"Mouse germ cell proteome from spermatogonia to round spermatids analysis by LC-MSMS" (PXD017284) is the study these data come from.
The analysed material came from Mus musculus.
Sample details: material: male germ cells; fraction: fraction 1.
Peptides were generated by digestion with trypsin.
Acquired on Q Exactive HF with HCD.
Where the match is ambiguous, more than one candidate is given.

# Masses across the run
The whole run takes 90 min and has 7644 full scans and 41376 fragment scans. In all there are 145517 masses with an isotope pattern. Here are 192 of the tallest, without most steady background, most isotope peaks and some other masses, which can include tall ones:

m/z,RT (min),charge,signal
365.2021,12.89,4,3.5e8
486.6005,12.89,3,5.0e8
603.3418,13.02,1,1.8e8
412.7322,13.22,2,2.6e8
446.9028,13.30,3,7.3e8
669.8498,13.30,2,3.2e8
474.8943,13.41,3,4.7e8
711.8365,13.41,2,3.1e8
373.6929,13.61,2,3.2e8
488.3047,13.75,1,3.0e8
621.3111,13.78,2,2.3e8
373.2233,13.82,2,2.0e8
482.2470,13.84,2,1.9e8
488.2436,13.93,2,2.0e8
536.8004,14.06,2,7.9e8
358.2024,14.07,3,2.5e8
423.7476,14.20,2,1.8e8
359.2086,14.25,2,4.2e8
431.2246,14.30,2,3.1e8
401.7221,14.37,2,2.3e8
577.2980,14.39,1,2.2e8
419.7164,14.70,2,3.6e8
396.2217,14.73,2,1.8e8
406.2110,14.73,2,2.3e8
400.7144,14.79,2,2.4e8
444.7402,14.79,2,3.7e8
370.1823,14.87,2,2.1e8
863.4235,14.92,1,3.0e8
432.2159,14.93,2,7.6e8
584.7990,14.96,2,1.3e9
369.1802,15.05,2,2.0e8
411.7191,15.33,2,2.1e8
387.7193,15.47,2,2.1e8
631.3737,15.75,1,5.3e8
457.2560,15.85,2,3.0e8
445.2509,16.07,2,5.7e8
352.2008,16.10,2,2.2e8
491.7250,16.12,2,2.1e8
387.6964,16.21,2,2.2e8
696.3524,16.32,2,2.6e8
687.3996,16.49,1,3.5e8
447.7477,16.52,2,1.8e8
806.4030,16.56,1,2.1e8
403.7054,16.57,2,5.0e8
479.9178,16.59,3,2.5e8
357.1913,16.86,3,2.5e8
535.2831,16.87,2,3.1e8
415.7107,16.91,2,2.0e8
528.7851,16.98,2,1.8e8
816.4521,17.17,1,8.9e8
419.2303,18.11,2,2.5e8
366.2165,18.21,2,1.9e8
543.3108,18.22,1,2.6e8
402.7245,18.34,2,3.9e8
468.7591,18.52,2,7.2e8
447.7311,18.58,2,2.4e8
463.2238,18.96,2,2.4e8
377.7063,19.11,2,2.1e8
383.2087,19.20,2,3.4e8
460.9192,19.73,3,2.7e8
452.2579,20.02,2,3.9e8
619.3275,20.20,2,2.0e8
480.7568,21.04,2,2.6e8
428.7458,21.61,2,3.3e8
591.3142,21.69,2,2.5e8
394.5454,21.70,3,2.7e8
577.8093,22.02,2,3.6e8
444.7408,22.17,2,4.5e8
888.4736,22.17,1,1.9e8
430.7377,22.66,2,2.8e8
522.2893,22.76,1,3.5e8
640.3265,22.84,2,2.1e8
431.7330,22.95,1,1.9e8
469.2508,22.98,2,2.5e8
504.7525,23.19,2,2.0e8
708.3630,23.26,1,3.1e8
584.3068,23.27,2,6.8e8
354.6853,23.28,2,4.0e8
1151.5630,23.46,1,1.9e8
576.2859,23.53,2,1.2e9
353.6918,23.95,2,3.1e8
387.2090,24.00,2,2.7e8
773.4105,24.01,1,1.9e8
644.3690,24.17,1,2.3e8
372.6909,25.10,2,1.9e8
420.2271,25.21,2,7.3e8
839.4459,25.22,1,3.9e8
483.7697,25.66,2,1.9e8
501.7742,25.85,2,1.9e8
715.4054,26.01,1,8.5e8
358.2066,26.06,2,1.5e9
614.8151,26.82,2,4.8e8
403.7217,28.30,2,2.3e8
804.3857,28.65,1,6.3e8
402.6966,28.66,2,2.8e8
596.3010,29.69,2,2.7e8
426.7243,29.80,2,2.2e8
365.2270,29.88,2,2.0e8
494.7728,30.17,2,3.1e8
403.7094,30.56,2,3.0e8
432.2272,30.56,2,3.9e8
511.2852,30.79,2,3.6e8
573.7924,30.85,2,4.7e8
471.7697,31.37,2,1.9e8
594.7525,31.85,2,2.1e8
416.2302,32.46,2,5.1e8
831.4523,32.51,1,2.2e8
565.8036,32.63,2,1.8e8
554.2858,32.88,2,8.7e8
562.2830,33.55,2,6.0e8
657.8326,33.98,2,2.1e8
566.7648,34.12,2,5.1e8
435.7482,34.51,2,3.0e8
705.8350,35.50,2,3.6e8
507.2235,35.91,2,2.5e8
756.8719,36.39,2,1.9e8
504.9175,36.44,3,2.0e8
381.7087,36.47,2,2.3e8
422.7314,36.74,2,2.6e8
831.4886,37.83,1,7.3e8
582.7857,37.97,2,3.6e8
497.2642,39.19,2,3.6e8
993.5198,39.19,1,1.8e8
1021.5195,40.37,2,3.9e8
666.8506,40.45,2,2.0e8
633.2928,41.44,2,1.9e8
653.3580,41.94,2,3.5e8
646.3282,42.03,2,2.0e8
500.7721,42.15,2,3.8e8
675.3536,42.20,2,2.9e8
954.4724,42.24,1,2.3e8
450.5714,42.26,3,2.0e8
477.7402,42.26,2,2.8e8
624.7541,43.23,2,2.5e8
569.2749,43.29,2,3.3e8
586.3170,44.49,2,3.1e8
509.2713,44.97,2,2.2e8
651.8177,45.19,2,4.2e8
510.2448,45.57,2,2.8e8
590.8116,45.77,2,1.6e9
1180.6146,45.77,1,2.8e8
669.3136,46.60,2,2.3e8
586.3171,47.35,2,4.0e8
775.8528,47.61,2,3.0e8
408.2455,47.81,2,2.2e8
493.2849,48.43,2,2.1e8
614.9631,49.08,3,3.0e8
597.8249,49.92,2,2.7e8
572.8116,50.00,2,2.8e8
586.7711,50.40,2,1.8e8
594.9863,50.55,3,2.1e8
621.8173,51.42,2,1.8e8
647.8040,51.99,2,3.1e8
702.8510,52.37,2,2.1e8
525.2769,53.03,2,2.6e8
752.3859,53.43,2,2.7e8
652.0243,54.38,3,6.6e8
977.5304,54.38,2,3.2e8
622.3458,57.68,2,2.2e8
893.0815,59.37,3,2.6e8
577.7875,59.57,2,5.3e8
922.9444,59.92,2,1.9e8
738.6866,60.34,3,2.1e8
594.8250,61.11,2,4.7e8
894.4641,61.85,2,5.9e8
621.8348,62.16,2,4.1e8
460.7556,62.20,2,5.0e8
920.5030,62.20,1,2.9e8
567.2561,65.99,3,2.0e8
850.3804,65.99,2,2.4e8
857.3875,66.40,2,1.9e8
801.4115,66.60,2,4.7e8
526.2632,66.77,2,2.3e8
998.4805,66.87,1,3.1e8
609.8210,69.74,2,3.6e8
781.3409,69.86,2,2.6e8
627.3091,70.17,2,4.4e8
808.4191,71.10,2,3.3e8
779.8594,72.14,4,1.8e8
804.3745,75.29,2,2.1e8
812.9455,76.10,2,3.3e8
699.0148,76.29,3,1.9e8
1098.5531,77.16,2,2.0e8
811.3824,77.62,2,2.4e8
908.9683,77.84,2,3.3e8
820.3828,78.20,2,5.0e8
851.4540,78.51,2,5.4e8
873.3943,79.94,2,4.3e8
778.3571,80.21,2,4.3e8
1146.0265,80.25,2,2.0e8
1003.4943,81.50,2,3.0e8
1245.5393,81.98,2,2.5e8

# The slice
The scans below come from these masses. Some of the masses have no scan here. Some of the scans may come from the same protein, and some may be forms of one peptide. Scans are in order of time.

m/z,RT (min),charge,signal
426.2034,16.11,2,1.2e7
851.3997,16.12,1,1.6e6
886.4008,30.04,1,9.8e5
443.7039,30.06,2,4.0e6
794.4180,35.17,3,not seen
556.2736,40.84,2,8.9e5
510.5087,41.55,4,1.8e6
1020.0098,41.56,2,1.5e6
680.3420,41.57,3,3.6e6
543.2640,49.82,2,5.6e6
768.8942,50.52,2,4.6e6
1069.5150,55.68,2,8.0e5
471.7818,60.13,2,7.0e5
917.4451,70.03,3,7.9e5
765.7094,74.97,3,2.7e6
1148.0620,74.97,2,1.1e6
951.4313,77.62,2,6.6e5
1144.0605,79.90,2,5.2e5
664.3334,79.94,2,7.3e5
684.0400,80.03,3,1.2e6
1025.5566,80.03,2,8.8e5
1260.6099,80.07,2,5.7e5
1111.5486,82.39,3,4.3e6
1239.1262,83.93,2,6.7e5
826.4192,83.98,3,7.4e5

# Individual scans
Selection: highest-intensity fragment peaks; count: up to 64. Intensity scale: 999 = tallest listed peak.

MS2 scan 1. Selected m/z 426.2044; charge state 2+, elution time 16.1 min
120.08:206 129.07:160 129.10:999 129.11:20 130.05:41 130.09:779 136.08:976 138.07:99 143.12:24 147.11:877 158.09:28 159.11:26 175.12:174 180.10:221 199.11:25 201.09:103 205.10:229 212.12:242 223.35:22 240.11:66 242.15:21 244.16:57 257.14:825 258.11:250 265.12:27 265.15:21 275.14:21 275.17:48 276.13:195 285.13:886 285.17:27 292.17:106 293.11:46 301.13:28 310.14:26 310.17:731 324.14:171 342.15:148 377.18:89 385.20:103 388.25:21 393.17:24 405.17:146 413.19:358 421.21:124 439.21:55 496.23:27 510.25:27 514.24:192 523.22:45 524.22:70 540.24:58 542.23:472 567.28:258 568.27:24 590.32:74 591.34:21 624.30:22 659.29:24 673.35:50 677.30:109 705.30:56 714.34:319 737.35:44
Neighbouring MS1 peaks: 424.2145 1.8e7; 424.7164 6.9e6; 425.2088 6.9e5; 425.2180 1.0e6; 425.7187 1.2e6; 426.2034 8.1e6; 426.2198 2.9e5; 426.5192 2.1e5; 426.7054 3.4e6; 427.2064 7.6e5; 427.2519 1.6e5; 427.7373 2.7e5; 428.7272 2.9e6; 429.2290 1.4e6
Sequence: HFGAEYK (prob. 0.99)
Source protein: Thymidylate synthase (Tyms, P07607)
Peak labels:
- 147.11: y1 +K
- 310.17: y2 +Y
- 439.21: y3 +E
- 510.25: y4 +A
- 567.28: y5 +G
- 714.34: y6 +F
- 285.13: b2 +HF
- 342.15: b3 +G
- 413.19: b4 +A
- 542.23: b5 +E
- 705.30: b6 +Y
- 129.10: y1-H2O
- 130.09: y1-NH3
- 292.17: y2-H2O
- 275.14: y5-H2O 2+
- 324.14: b3-H2O
- 524.22: b5-H2O
- 257.14: a2
- 385.20: a4
- 514.24: a5
- 677.30: a6
- 129.07: GA internal
- 201.09: AE internal
- 205.10: FG internal
- 258.11: GAE internal
- 265.12: EY-CO internal
- 276.13: FGA internal
- 293.11: EY internal
- 405.17: FGAE internal
- 120.08: imm. F
- 136.08: imm. Y

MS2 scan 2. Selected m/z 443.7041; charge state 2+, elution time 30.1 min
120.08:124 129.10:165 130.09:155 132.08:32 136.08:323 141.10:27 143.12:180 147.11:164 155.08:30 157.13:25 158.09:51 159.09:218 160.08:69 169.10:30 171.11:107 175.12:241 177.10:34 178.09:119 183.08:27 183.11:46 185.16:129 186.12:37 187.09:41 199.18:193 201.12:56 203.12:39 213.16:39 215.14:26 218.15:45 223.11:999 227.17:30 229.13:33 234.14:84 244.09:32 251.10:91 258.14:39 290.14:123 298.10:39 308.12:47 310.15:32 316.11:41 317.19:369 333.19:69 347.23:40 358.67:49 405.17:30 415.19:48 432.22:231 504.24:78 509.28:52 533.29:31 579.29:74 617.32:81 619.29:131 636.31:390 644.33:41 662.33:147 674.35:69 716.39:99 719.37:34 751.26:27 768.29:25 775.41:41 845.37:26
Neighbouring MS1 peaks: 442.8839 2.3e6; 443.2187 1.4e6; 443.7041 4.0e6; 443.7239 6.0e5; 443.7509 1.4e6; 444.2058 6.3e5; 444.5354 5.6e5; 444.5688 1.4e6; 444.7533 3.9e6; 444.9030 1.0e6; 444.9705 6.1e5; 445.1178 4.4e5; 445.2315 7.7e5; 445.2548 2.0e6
Sequence: SYGFN[Deamidated]AAR (prob. 0.99)
Source protein: DNA mismatch repair protein Msh6 (Msh6, P54276)
Peak labels:
- 175.12: y1 +R
- 317.19: y3 +AA
- 432.22: y4 +N[Deamidated]
- 579.29: y5 +F
- 290.14: y5 2+
- 636.31: y6 +G
- 251.10: b2 +SY
- 308.12: b3 +G
- 158.09: y1-NH3
- 229.13: y2-NH3
- 415.19: y4-NH3
- 619.29: y6-NH3
- 310.15: y6-NH3 2+
- 223.11: a2
- 405.17: FN[Deamidated]AA internal
- 120.08: imm. F
- 136.08: imm. Y

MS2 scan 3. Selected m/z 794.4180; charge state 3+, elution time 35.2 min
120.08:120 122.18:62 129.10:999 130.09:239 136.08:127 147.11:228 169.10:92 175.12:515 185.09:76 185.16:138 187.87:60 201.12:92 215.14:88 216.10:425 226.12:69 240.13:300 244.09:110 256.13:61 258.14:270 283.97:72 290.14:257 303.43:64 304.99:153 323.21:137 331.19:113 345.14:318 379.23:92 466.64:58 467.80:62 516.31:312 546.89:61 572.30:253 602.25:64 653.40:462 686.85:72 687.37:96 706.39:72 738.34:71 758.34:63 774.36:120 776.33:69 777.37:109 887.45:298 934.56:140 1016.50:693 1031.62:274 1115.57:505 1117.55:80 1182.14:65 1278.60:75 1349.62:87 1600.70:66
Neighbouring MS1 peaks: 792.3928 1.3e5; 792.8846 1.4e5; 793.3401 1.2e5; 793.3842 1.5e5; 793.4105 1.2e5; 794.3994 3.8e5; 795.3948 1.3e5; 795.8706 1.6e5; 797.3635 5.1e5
Sequence: LVQEHVEEQDAAPPALPPKPSK at M+1 (prob. 0.90)
Source protein: Phosphatidylinositol 3-kinase regulatory subunit beta (Pik3r2, O08908)
Peak labels:
- 147.11: y1 +K
- 331.19: y3 +PS
- 653.40: y6 +PPK
- 934.56: y9 +PAL
- 467.80: y9 2+
- 1031.62: y10 +P
- 516.31: y10 2+
- 706.39: b6
- 1278.60: b11
- 1349.62: b12 +A
- 129.10: y1-H2O
- 130.09: y1-NH3
- 323.21: b3-H2O
- 185.16: a2
- 240.13: AAP internal
- 379.23: PPAL internal

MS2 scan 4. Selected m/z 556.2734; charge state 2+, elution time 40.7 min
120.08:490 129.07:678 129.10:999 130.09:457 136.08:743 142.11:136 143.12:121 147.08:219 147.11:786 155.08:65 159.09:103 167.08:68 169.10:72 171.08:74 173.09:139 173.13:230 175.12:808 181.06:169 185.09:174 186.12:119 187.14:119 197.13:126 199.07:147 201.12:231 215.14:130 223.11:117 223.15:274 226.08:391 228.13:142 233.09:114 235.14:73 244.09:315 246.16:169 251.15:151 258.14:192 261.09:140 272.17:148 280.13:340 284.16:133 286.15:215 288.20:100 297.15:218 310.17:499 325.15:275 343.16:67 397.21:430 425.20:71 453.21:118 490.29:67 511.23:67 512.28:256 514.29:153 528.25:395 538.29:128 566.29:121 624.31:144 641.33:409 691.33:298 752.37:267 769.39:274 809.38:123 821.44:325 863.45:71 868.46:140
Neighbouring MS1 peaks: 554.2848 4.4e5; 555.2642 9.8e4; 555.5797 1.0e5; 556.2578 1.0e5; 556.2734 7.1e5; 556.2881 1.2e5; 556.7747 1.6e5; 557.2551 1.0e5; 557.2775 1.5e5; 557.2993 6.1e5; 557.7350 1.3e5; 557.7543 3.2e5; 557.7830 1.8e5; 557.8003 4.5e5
Sequence: ENVQLMSYK (prob. 0.99)
Source protein: Nonsense-mediated mRNA decay factor SMG8 (Smg8, Q8VE18)
Peak labels:
- 147.11: y1 +K
- 310.17: y2 +Y
- 397.21: y3 +S
- 528.25: y4 +M
- 641.33: y5 +L
- 769.39: y6 +Q
- 868.46: y7 +V
- 244.09: b2 +EN
- 343.16: b3 +V
- 129.10: y1-H2O
- 130.09: y1-NH3
- 624.31: y5-NH3
- 752.37: y6-NH3
- 226.08: b2-H2O
- 325.15: b3-H2O
- 453.21: b4-H2O
- 566.29: b5-H2O
- 136.08: imm. Y

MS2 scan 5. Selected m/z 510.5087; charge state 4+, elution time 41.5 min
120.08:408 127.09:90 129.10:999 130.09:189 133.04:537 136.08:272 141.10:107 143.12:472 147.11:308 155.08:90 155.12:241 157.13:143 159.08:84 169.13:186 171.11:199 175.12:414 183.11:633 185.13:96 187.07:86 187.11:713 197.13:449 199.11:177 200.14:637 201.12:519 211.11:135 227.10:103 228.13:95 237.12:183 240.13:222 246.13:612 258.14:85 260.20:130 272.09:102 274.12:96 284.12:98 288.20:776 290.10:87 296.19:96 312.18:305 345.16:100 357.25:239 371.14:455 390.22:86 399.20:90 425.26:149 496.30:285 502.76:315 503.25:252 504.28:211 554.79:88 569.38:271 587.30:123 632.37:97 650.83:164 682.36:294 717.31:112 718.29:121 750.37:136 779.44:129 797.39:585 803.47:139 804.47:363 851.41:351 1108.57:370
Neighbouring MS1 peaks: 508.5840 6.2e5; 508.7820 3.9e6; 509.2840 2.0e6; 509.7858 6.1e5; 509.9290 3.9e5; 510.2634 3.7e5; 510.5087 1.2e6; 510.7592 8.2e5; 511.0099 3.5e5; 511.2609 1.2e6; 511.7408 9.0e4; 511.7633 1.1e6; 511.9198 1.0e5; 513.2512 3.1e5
Sequence: EVC[Carbamidomethyl]LATEKPTIN[Deamidated]GEAIHR (prob. 0.90)
Source protein: DNA mismatch repair protein Msh6 (Msh6, P54276)
Peak labels:
- 175.12: y1 +R
- 425.26: y3 +IH
- 496.30: y4 +A
- 682.36: y6 +GE
- 797.39: y7 +N[Deamidated]
- 399.20: y7 2+
- 1108.57: y10 +PTI
- 554.79: y10 2+
- 211.11: b2-H2O
- 371.14: b3-H2O
- 201.12: a2
- 345.16: C[Carbamidomethyl]LA internal
- 133.04: imm. C(cam)

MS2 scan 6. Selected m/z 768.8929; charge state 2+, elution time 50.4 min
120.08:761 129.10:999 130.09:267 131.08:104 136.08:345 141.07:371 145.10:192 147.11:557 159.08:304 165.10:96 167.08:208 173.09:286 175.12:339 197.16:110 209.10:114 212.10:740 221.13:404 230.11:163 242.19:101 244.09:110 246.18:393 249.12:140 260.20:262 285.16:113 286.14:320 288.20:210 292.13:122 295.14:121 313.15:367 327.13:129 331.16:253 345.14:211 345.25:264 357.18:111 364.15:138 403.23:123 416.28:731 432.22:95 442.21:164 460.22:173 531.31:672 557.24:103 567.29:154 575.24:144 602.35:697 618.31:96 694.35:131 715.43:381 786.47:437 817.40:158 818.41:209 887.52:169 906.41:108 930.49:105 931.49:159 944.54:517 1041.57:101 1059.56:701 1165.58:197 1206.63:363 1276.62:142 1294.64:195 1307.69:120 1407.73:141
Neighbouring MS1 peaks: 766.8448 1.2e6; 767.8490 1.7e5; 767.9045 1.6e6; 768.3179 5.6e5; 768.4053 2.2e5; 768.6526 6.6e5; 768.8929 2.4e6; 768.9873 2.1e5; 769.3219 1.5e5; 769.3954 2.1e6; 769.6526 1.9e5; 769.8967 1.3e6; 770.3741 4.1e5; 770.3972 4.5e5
Sequence: GTATFDGTAIAN[Deamidated]AVVK (prob. 0.99)
Source protein: DNA mismatch repair protein Msh6 (Msh6, P54276)
Peak labels:
- 147.11: y1 +K
- 246.18: y2 +V
- 345.25: y3 +V
- 416.28: y4 +A
- 531.31: y5 +N[Deamidated]
- 602.35: y6 +A
- 715.43: y7 +I
- 786.47: y8 +A
- 887.52: y9 +T
- 944.54: y10 +G
- 1059.56: y11 +D
- 1206.63: y12 +F
- 1307.69: y13 +T
- 159.08: b2 +GT
- 230.11: b3 +A
- 331.16: b4 +T
- 129.10: y1-H2O
- 130.09: y1-NH3
- 141.07: b2-H2O
- 212.10: b3-H2O
- 313.15: b4-H2O
- 460.22: b5-H2O
- 575.24: b6-H2O
- 131.08: a2
- 145.10: TA-CO internal
- 173.09: TA internal
- 286.14: N[Deamidated]AV internal
- 345.14: DGTA internal
- 357.18: AN[Deamidated]AV internal
- 364.15: TFD internal
- 120.08: imm. F

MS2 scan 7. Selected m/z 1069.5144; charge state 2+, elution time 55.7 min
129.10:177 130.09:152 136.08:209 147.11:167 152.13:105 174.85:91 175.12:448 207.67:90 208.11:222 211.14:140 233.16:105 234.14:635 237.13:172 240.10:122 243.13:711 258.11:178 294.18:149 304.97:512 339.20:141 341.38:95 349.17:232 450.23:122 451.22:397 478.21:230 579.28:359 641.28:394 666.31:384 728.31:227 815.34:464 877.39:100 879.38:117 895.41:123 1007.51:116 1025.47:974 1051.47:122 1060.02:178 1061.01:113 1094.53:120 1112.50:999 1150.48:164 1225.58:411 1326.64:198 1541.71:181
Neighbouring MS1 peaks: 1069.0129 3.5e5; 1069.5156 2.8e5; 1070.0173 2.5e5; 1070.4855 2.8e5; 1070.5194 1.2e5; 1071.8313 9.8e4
Sequence: QPLEQSQTISPLSSYEDSK at M+1 (prob. 0.99)
Source protein: Zinc finger protein 148 (Znf148, Q61624)
Peak labels:
- 147.11: y1 +K
- 234.14: y2 +S
- 349.17: y3 +D
- 478.21: y4 +E
- 641.28: y5 +Y
- 728.31: y6 +S
- 815.34: y7 +S
- 1025.47: y9 +PL
- 1112.50: y10 +S
- 1225.58: y11 +I
- 1326.64: y12 +T
- 1541.71: y14 +SQ
- 339.20: b3 +QPL
- 129.10: y1-H2O
- 130.09: y1-NH3
- 208.11: b2-H2O
- 450.23: b4-H2O
- 451.22: b4-NH3
- 579.28: b5-NH3
- 666.31: b6-NH3
- 895.41: b8-NH3
- 1007.51: b9-H2O
- 1094.53: b10-H2O
- 1060.02: prec-H2O 2+
- 211.14: PL internal
- 240.10: EQ-H2O internal
- 243.13: LE internal
- 258.11: EQ internal
- 136.08: imm. Y

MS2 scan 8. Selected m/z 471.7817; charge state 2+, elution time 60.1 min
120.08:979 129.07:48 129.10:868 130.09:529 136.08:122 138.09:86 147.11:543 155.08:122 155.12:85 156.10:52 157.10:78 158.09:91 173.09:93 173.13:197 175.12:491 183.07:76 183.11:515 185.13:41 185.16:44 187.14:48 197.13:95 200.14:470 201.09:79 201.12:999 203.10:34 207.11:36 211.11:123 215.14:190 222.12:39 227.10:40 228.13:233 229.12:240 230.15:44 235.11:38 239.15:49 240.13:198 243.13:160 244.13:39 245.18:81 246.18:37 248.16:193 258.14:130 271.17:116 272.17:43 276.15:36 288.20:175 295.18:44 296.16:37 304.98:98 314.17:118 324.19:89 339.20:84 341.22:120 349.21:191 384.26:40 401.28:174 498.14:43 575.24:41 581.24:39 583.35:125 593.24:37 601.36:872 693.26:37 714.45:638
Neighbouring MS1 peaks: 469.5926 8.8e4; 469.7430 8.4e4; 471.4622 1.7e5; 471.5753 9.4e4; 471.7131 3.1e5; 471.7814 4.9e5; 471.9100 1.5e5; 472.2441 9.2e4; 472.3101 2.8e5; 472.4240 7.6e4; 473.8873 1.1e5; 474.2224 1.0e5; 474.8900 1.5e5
Sequence: EVIEALLR (prob. 0.98)
Source protein: Ras association domain-containing protein 1 (Rassf1, Q99MK9) (or a close relative)
Peak labels:
- 175.12: y1 +R
- 288.20: y2 +L
- 401.28: y3 +L
- 601.36: y5 +EA
- 714.45: y6 +I
- 229.12: b2 +EV
- 158.09: y1-NH3
- 271.17: y2-NH3
- 384.26: y3-NH3
- 583.35: y5-H2O
- 211.11: b2-H2O
- 324.19: b3-H2O
- 201.12: a2
- 296.16: IEA-H2O internal
- 314.17: IEA internal

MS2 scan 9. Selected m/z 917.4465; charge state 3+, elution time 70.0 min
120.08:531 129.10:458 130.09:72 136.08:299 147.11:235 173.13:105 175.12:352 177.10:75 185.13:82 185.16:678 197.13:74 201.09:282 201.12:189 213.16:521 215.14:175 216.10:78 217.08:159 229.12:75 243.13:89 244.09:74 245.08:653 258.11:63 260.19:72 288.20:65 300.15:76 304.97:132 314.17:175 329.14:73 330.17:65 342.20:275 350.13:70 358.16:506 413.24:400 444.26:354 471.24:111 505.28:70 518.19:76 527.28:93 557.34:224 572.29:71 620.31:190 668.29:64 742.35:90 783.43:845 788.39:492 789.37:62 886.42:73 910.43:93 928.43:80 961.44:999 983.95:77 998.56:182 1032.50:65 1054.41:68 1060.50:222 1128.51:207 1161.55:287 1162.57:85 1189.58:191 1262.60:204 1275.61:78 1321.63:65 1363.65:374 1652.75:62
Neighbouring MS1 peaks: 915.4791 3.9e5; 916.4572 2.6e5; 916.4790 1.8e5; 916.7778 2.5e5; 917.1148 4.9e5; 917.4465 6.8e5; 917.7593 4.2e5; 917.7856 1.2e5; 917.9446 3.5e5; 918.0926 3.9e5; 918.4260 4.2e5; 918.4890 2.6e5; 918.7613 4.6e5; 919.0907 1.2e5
Sequence: LVEAIEQAELDSEC[Carbamidomethyl]YSKPELPATR at M+2 (prob. 0.90)
Source protein: Phosphatidylinositol 3-kinase regulatory subunit beta (Pik3r2, O08908)
Peak labels:
- 175.12: y1 +R
- 444.26: y4 +PAT
- 557.34: y5 +L
- 998.56: y9
- 1652.75: y14
- 213.16: b2 +LV
- 342.20: b3 +E
- 413.24: b4 +A
- 783.43: b7 +IEQ
- 185.16: a2
- 300.15: VEA internal
- 314.17: EAI internal
- 329.14: EQA internal
- 358.16: ELD internal
- 136.08: imm. Y

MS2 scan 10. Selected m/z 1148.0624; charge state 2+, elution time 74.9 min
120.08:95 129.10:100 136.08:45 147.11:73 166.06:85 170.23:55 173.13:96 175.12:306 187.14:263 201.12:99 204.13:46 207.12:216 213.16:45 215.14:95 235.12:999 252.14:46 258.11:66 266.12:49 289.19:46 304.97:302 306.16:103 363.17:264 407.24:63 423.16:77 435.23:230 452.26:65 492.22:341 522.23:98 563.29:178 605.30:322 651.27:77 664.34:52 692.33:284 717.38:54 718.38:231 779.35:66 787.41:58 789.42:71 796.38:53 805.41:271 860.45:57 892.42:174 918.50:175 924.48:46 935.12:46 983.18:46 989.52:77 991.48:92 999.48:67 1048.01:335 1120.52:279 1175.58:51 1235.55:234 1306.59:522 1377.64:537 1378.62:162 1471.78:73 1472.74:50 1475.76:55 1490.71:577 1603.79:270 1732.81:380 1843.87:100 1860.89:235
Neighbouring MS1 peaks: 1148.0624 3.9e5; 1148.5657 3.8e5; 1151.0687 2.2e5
Sequence: SLPHQEILAADEVLQESEMR (prob. 0.99)
Source protein: Zinc finger protein 148 (Znf148, Q61624)
Peak labels:
- 175.12: y1 +R
- 306.16: y2 +M
- 522.23: y4 +SE
- 651.27: y5 +E
- 892.42: y7 +LQ
- 991.48: y8 +V
- 1120.52: y9 +E
- 1235.55: y10 +D
- 1306.59: y11 +A
- 1377.64: y12 +A
- 1490.71: y13 +L
- 1603.79: y14 +I
- 1732.81: y15 +E
- 1860.89: y16 +Q
- 999.48: y17 2+ +H
- 1048.01: y18 2+ +P
- 201.12: b2 +SL
- 435.23: b4 +PH
- 563.29: b5 +Q
- 692.33: b6 +E
- 805.41: b7 +I
- 918.50: b8 +L
- 989.52: b9 +A
- 787.41: b7-H2O
- 1843.87: b17-NH3
- 173.13: a2
- 407.24: a4
- 664.34: a6
- 207.12: PH-CO internal
- 213.16: VL internal
- 235.12: PH internal
- 258.11: QE internal
- 266.12: HQ internal
- 363.17: PHQ internal
- 492.22: PHQE internal
- 605.30: PHQEI internal
- 718.38: PHQEIL internal

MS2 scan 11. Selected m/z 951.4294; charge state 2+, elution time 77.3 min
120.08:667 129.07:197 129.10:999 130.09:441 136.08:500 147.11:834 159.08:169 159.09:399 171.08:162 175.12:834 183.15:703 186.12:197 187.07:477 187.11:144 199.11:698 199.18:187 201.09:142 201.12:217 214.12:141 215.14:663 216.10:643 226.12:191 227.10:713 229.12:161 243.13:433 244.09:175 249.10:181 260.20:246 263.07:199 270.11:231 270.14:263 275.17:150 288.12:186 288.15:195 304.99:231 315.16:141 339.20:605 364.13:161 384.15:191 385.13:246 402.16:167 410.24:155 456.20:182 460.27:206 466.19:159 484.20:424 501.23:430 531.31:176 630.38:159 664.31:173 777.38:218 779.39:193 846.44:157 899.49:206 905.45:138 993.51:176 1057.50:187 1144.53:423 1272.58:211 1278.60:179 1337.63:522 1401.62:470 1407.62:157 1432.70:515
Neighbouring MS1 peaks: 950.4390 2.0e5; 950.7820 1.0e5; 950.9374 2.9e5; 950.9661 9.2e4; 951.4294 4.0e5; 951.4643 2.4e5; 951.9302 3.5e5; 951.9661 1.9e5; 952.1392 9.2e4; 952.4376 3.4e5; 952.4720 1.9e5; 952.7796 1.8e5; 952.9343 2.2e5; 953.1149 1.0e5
Sequence: N[Deamidated]ATNVEQSFMTM[Oxidation]AAEIK (prob. 0.85); else N[Deamidated]ATNVEQSFM[Oxidation]TMAAEIK (prob. 0.10)
The fragments leave the site open.
Source protein: Ras-related protein Rab-1A (Rab1a, P62821)
Peak labels (top candidate):
- 147.11: y1 +K
- 260.20: y2 +I
- 460.27: y4 +AE
- 531.31: y5 +A
- 779.39: y7 +TM[Oxidation]
- 1057.50: y9 +FM
- 1144.53: y10 +S
- 1272.58: y11 +Q
- 1401.62: y12 +E
- 187.07: b2 +N[Deamidated]A
- 288.12: b3 +T
- 402.16: b4 +N
- 501.23: b5 +V
- 129.10: y1-H2O
- 130.09: y1-NH3
- 993.51: y9-CH4SO
- 1337.63: y12-CH4SO
- 270.11: b3-H2O
- 384.15: b4-H2O
- 385.13: b4-NH3
- 484.20: b5-NH3
- 159.08: a2
- 315.16: TNV internal
- 120.08: imm. F

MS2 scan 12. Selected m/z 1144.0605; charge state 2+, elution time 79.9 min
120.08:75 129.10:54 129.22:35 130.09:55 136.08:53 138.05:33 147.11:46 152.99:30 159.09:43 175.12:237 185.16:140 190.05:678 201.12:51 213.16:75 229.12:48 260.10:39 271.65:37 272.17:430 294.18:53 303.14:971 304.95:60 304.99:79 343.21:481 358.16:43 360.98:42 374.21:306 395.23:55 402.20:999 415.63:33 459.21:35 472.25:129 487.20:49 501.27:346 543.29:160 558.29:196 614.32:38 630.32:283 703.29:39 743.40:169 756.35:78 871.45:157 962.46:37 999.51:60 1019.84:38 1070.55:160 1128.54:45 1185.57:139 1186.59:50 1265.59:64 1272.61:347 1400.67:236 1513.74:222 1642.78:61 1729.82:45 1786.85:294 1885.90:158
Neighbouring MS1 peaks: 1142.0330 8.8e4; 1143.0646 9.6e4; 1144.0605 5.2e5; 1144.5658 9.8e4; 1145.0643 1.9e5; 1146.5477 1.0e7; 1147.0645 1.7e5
Sequence: [Acetyl]-M[Oxidation]LVVGSELQSDAQQLSAEAPR (prob. 0.99)
Source protein: Thymidylate synthase (Tyms, P07607)
Peak labels:
- 175.12: y1 +R
- 272.17: y2 +P
- 343.21: y3 +A
- 472.25: y4 +E
- 543.29: y5 +A
- 630.32: y6 +S
- 743.40: y7 +L
- 871.45: y8 +Q
- 999.51: y9 +Q
- 1070.55: y10 +A
- 1185.57: y11 +D
- 1272.61: y12 +S
- 1400.67: y13 +Q
- 1513.74: y14 +L
- 1642.78: y15 +E
- 1729.82: y16 +S
- 1786.85: y17 +G
- 1885.90: y18 +V
- 190.05: b1 +[Acetyl]-M[Oxidation]
- 303.14: b2 +L
- 402.20: b3 +V
- 501.27: b4 +V
- 558.29: b5 +G
- 756.35: b7-H2O
- 374.21: a3
- 185.16: LV-CO internal
- 201.12: LS internal
- 213.16: LV internal

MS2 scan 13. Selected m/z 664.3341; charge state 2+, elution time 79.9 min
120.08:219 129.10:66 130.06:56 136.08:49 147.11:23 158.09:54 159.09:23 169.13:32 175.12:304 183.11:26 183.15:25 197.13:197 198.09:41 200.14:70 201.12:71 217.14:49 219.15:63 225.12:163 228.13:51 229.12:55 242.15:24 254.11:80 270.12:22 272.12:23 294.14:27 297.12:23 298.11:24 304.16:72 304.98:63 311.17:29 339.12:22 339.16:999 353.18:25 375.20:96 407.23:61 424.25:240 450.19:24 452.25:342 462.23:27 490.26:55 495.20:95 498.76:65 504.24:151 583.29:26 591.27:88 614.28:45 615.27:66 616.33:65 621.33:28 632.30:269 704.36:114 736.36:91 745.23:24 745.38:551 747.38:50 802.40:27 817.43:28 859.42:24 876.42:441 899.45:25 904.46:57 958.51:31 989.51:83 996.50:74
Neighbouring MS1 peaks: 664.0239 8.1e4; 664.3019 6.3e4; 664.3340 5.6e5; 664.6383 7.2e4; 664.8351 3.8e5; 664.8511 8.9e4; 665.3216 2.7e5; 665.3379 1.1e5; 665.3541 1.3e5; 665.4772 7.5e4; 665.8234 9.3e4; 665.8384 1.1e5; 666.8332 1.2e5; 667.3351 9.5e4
Sequence: [Gln->pyro-Glu]-QLNLMLQEAER (prob. 0.99)
Source protein: PRAME like 3B (Pramel3b, J3QP96)
Peak labels:
- 175.12: y1 +R
- 304.16: y2 +E
- 375.20: y3 +A
- 504.24: y4 +E
- 632.30: y5 +Q
- 745.38: y6 +L
- 876.42: y7 +M
- 989.51: y8 +L
- 225.12: b2 +[Gln->pyro-Glu]-QL
- 339.16: b3 +N
- 452.25: b4 +L
- 583.29: b5 +M
- 158.09: y1-NH3
- 614.28: y5-H2O
- 615.27: y5-NH3
- 197.13: a2
- 311.17: a3
- 424.25: a4
- 200.14: LN-CO internal
- 228.13: LN internal
- 242.15: LQ internal

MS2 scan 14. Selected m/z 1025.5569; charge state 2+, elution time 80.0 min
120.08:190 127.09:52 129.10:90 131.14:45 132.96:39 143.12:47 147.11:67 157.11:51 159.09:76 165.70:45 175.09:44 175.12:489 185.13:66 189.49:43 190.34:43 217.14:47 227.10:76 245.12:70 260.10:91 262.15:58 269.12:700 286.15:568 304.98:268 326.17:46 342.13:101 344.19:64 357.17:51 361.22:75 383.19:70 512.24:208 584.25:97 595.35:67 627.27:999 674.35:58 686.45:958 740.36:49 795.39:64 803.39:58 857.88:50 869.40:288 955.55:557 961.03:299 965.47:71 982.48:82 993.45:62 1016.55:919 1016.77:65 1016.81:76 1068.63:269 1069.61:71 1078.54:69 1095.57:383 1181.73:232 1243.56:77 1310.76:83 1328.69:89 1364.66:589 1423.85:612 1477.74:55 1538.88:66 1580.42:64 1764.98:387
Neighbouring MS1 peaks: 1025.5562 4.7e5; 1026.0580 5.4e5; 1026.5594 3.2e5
Sequence: ERPEDLELLPGDLLVVSR (prob. 0.99)
Source protein: Phosphatidylinositol 3-kinase regulatory subunit beta (Pik3r2, O08908)
Peak labels:
- 175.12: y1 +R
- 262.15: y2 +S
- 361.22: y3 +V
- 686.45: y6 +LLV
- 955.55: y9 +PGD
- 1068.63: y10 +L
- 1181.73: y11 +L
- 1310.76: y12 +E
- 1423.85: y13 +L
- 1538.88: y14 +D
- 1764.98: y16 +PE
- 961.03: y17 2+ +R
- 286.15: b2 +ER
- 512.24: b4 +PE
- 627.27: b5 +D
- 740.36: b6 +L
- 869.40: b7 +E
- 982.48: b8 +L
- 1095.57: b9 +L
- 1364.66: b12 +PGD
- 1477.74: b13 +L
- 157.11: y1-H2O
- 245.12: y2-NH3
- 344.19: y3-NH3
- 269.12: b2-NH3
- 965.47: b8-NH3
- 1078.54: b9-NH3
- 1016.55: prec-H2O 2+
- 227.10: PE internal
- 342.13: PED internal
- 383.19: LPGD internal
- 584.25: PEDLE internal

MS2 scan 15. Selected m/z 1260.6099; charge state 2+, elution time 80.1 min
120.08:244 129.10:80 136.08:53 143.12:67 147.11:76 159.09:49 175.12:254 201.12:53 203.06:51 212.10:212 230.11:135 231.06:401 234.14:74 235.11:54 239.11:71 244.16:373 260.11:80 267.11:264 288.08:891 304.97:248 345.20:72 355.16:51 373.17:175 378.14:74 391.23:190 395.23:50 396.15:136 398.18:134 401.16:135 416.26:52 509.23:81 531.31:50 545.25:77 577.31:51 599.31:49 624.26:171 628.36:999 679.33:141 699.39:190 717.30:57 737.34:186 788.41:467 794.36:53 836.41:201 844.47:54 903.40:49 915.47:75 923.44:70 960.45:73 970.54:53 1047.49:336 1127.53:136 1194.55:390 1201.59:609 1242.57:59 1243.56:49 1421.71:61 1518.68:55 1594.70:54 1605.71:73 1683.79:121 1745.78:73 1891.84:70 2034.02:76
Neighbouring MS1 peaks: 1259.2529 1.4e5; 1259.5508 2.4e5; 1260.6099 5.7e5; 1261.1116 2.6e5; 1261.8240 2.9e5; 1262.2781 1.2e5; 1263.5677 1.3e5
Sequence: HEEIDLVSLEEFYSEAPPSISK at M+1 (prob. 0.99)
Source protein: THO complex subunit 5 homolog (Thoc5, Q8BKT7)
Peak labels:
- 147.11: y1 +K
- 234.14: y2 +S
- 531.31: y5 +PSI
- 628.36: y6 +P
- 699.39: y7 +A
- 915.47: y9 +SE
- 1683.79: y15
- 267.11: b2 +HE
- 396.15: b3 +E
- 509.23: b4 +I
- 624.26: b5 +D
- 737.34: b6 +L
- 836.41: b7 +V
- 923.44: b8 +S
- 1891.84: b16
- 129.10: y1-H2O
- 378.14: b3-H2O
- 239.11: a2
- 395.23: PPSI internal
- 120.08: imm. F
- 136.08: imm. Y

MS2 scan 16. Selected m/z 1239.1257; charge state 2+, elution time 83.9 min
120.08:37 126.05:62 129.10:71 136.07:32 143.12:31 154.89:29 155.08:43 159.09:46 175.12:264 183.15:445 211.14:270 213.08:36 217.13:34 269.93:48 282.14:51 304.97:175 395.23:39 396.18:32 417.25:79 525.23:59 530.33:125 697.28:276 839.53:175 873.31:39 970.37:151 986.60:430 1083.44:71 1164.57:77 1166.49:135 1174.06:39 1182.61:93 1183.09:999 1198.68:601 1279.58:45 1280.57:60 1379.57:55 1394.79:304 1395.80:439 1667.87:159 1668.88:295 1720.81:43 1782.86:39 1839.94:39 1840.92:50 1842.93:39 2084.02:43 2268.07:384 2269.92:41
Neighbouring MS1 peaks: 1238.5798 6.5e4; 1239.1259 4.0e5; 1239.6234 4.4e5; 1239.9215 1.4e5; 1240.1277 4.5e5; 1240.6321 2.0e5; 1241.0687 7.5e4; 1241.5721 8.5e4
Sequence: IPPSGGEGDGSEPVPDFPVLLLER (prob. 0.99)
Source protein: Phosphatidylinositol 3-kinase regulatory subunit beta (Pik3r2, O08908)
Peak labels:
- 175.12: y1 +R
- 417.25: y3 +LE
- 530.33: y4 +L
- 839.53: y7 +PVL
- 986.60: y8 +F
- 1198.68: y10 +PD
- 1394.79: y12 +PV
- 1839.94: y17
- 211.14: b2 +IP
- 395.23: b4 +PS
- 1279.58: b14
- 183.15: a2
- 213.08: PD internal
- 282.14: PPS internal
- 525.23: PPSGGE internal
- 120.08: imm. F
- 1280.57: b14 iso1
- 1395.80: y12 iso1

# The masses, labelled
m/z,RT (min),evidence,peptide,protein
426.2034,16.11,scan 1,HFGAEYK,Tyms
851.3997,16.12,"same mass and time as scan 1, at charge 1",HFGAEYK,Tyms
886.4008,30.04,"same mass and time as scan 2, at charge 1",SYGFN[Deamidated]AAR,Msh6
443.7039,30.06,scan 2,SYGFN[Deamidated]AAR,Msh6
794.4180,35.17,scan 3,LVQEHVEEQDAAPPALPPKPSK at M+1,Pik3r2
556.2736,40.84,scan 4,ENVQLMSYK,Smg8
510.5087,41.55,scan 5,EVC[Carbamidomethyl]LATEKPTIN[Deamidated]GEAIHR,Msh6
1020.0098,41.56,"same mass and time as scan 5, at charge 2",EVC[Carbamidomethyl]LATEKPTIN[Deamidated]GEAIHR,Msh6
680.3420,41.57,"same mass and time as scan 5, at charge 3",EVC[Carbamidomethyl]LATEKPTIN[Deamidated]GEAIHR,Msh6
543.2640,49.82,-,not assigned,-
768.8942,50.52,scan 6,GTATFDGTAIAN[Deamidated]AVVK,Msh6
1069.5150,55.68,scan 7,QPLEQSQTISPLSSYEDSK at M+1,Znf148
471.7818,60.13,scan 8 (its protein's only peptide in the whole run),EVIEALLR,Rassf1 (or a close relative) (rests on one peptide)
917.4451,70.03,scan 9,LVEAIEQAELDSEC[Carbamidomethyl]YSKPELPATR at M+2,Pik3r2
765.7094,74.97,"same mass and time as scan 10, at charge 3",SLPHQEILAADEVLQESEMR,Znf148
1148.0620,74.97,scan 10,SLPHQEILAADEVLQESEMR,Znf148
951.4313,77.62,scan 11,N[Deamidated]ATNVEQSFMTM[Oxidation]AAEIK (site uncertain),Rab1a
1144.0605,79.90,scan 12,[Acetyl]-M[Oxidation]LVVGSELQSDAQQLSAEAPR,Tyms
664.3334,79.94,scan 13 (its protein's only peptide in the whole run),[Gln->pyro-Glu]-QLNLMLQEAER,Pramel3b (rests on one peptide)
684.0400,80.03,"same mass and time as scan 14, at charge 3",ERPEDLELLPGDLLVVSR,Pik3r2
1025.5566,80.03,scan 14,ERPEDLELLPGDLLVVSR,Pik3r2
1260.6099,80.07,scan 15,HEEIDLVSLEEFYSEAPPSISK at M+1,Thoc5
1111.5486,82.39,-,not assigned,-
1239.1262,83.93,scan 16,IPPSGGEGDGSEPVPDFPVLLLER,Pik3r2
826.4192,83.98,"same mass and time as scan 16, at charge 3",IPPSGGEGDGSEPVPDFPVLLLER,Pik3r2

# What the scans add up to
- Scans 1 and 12: 2 peptides of Thymidylate synthase (Tyms, P07607). These scans cover residues 1-21 and 135-141 of its 307 residues.
- Scans 2, 5 and 6: 3 peptides of DNA mismatch repair protein Msh6 (Msh6, P54276). These scans cover residues 1216-1231, 1295-1302 and 1333-1350 of its 1358 residues.
- Scans 3, 9, 14 and 16: 4 peptides of Phosphatidylinositol 3-kinase regulatory subunit beta (Pik3r2, O08908). These scans cover residues 18-35, 131-154 and 257-302 of its 722 residues.
- Scans 7 and 10: 2 peptides of Zinc finger protein 148 (Znf148, Q61624). These scans cover residues 51-70 and 403-421 of its 794 residues.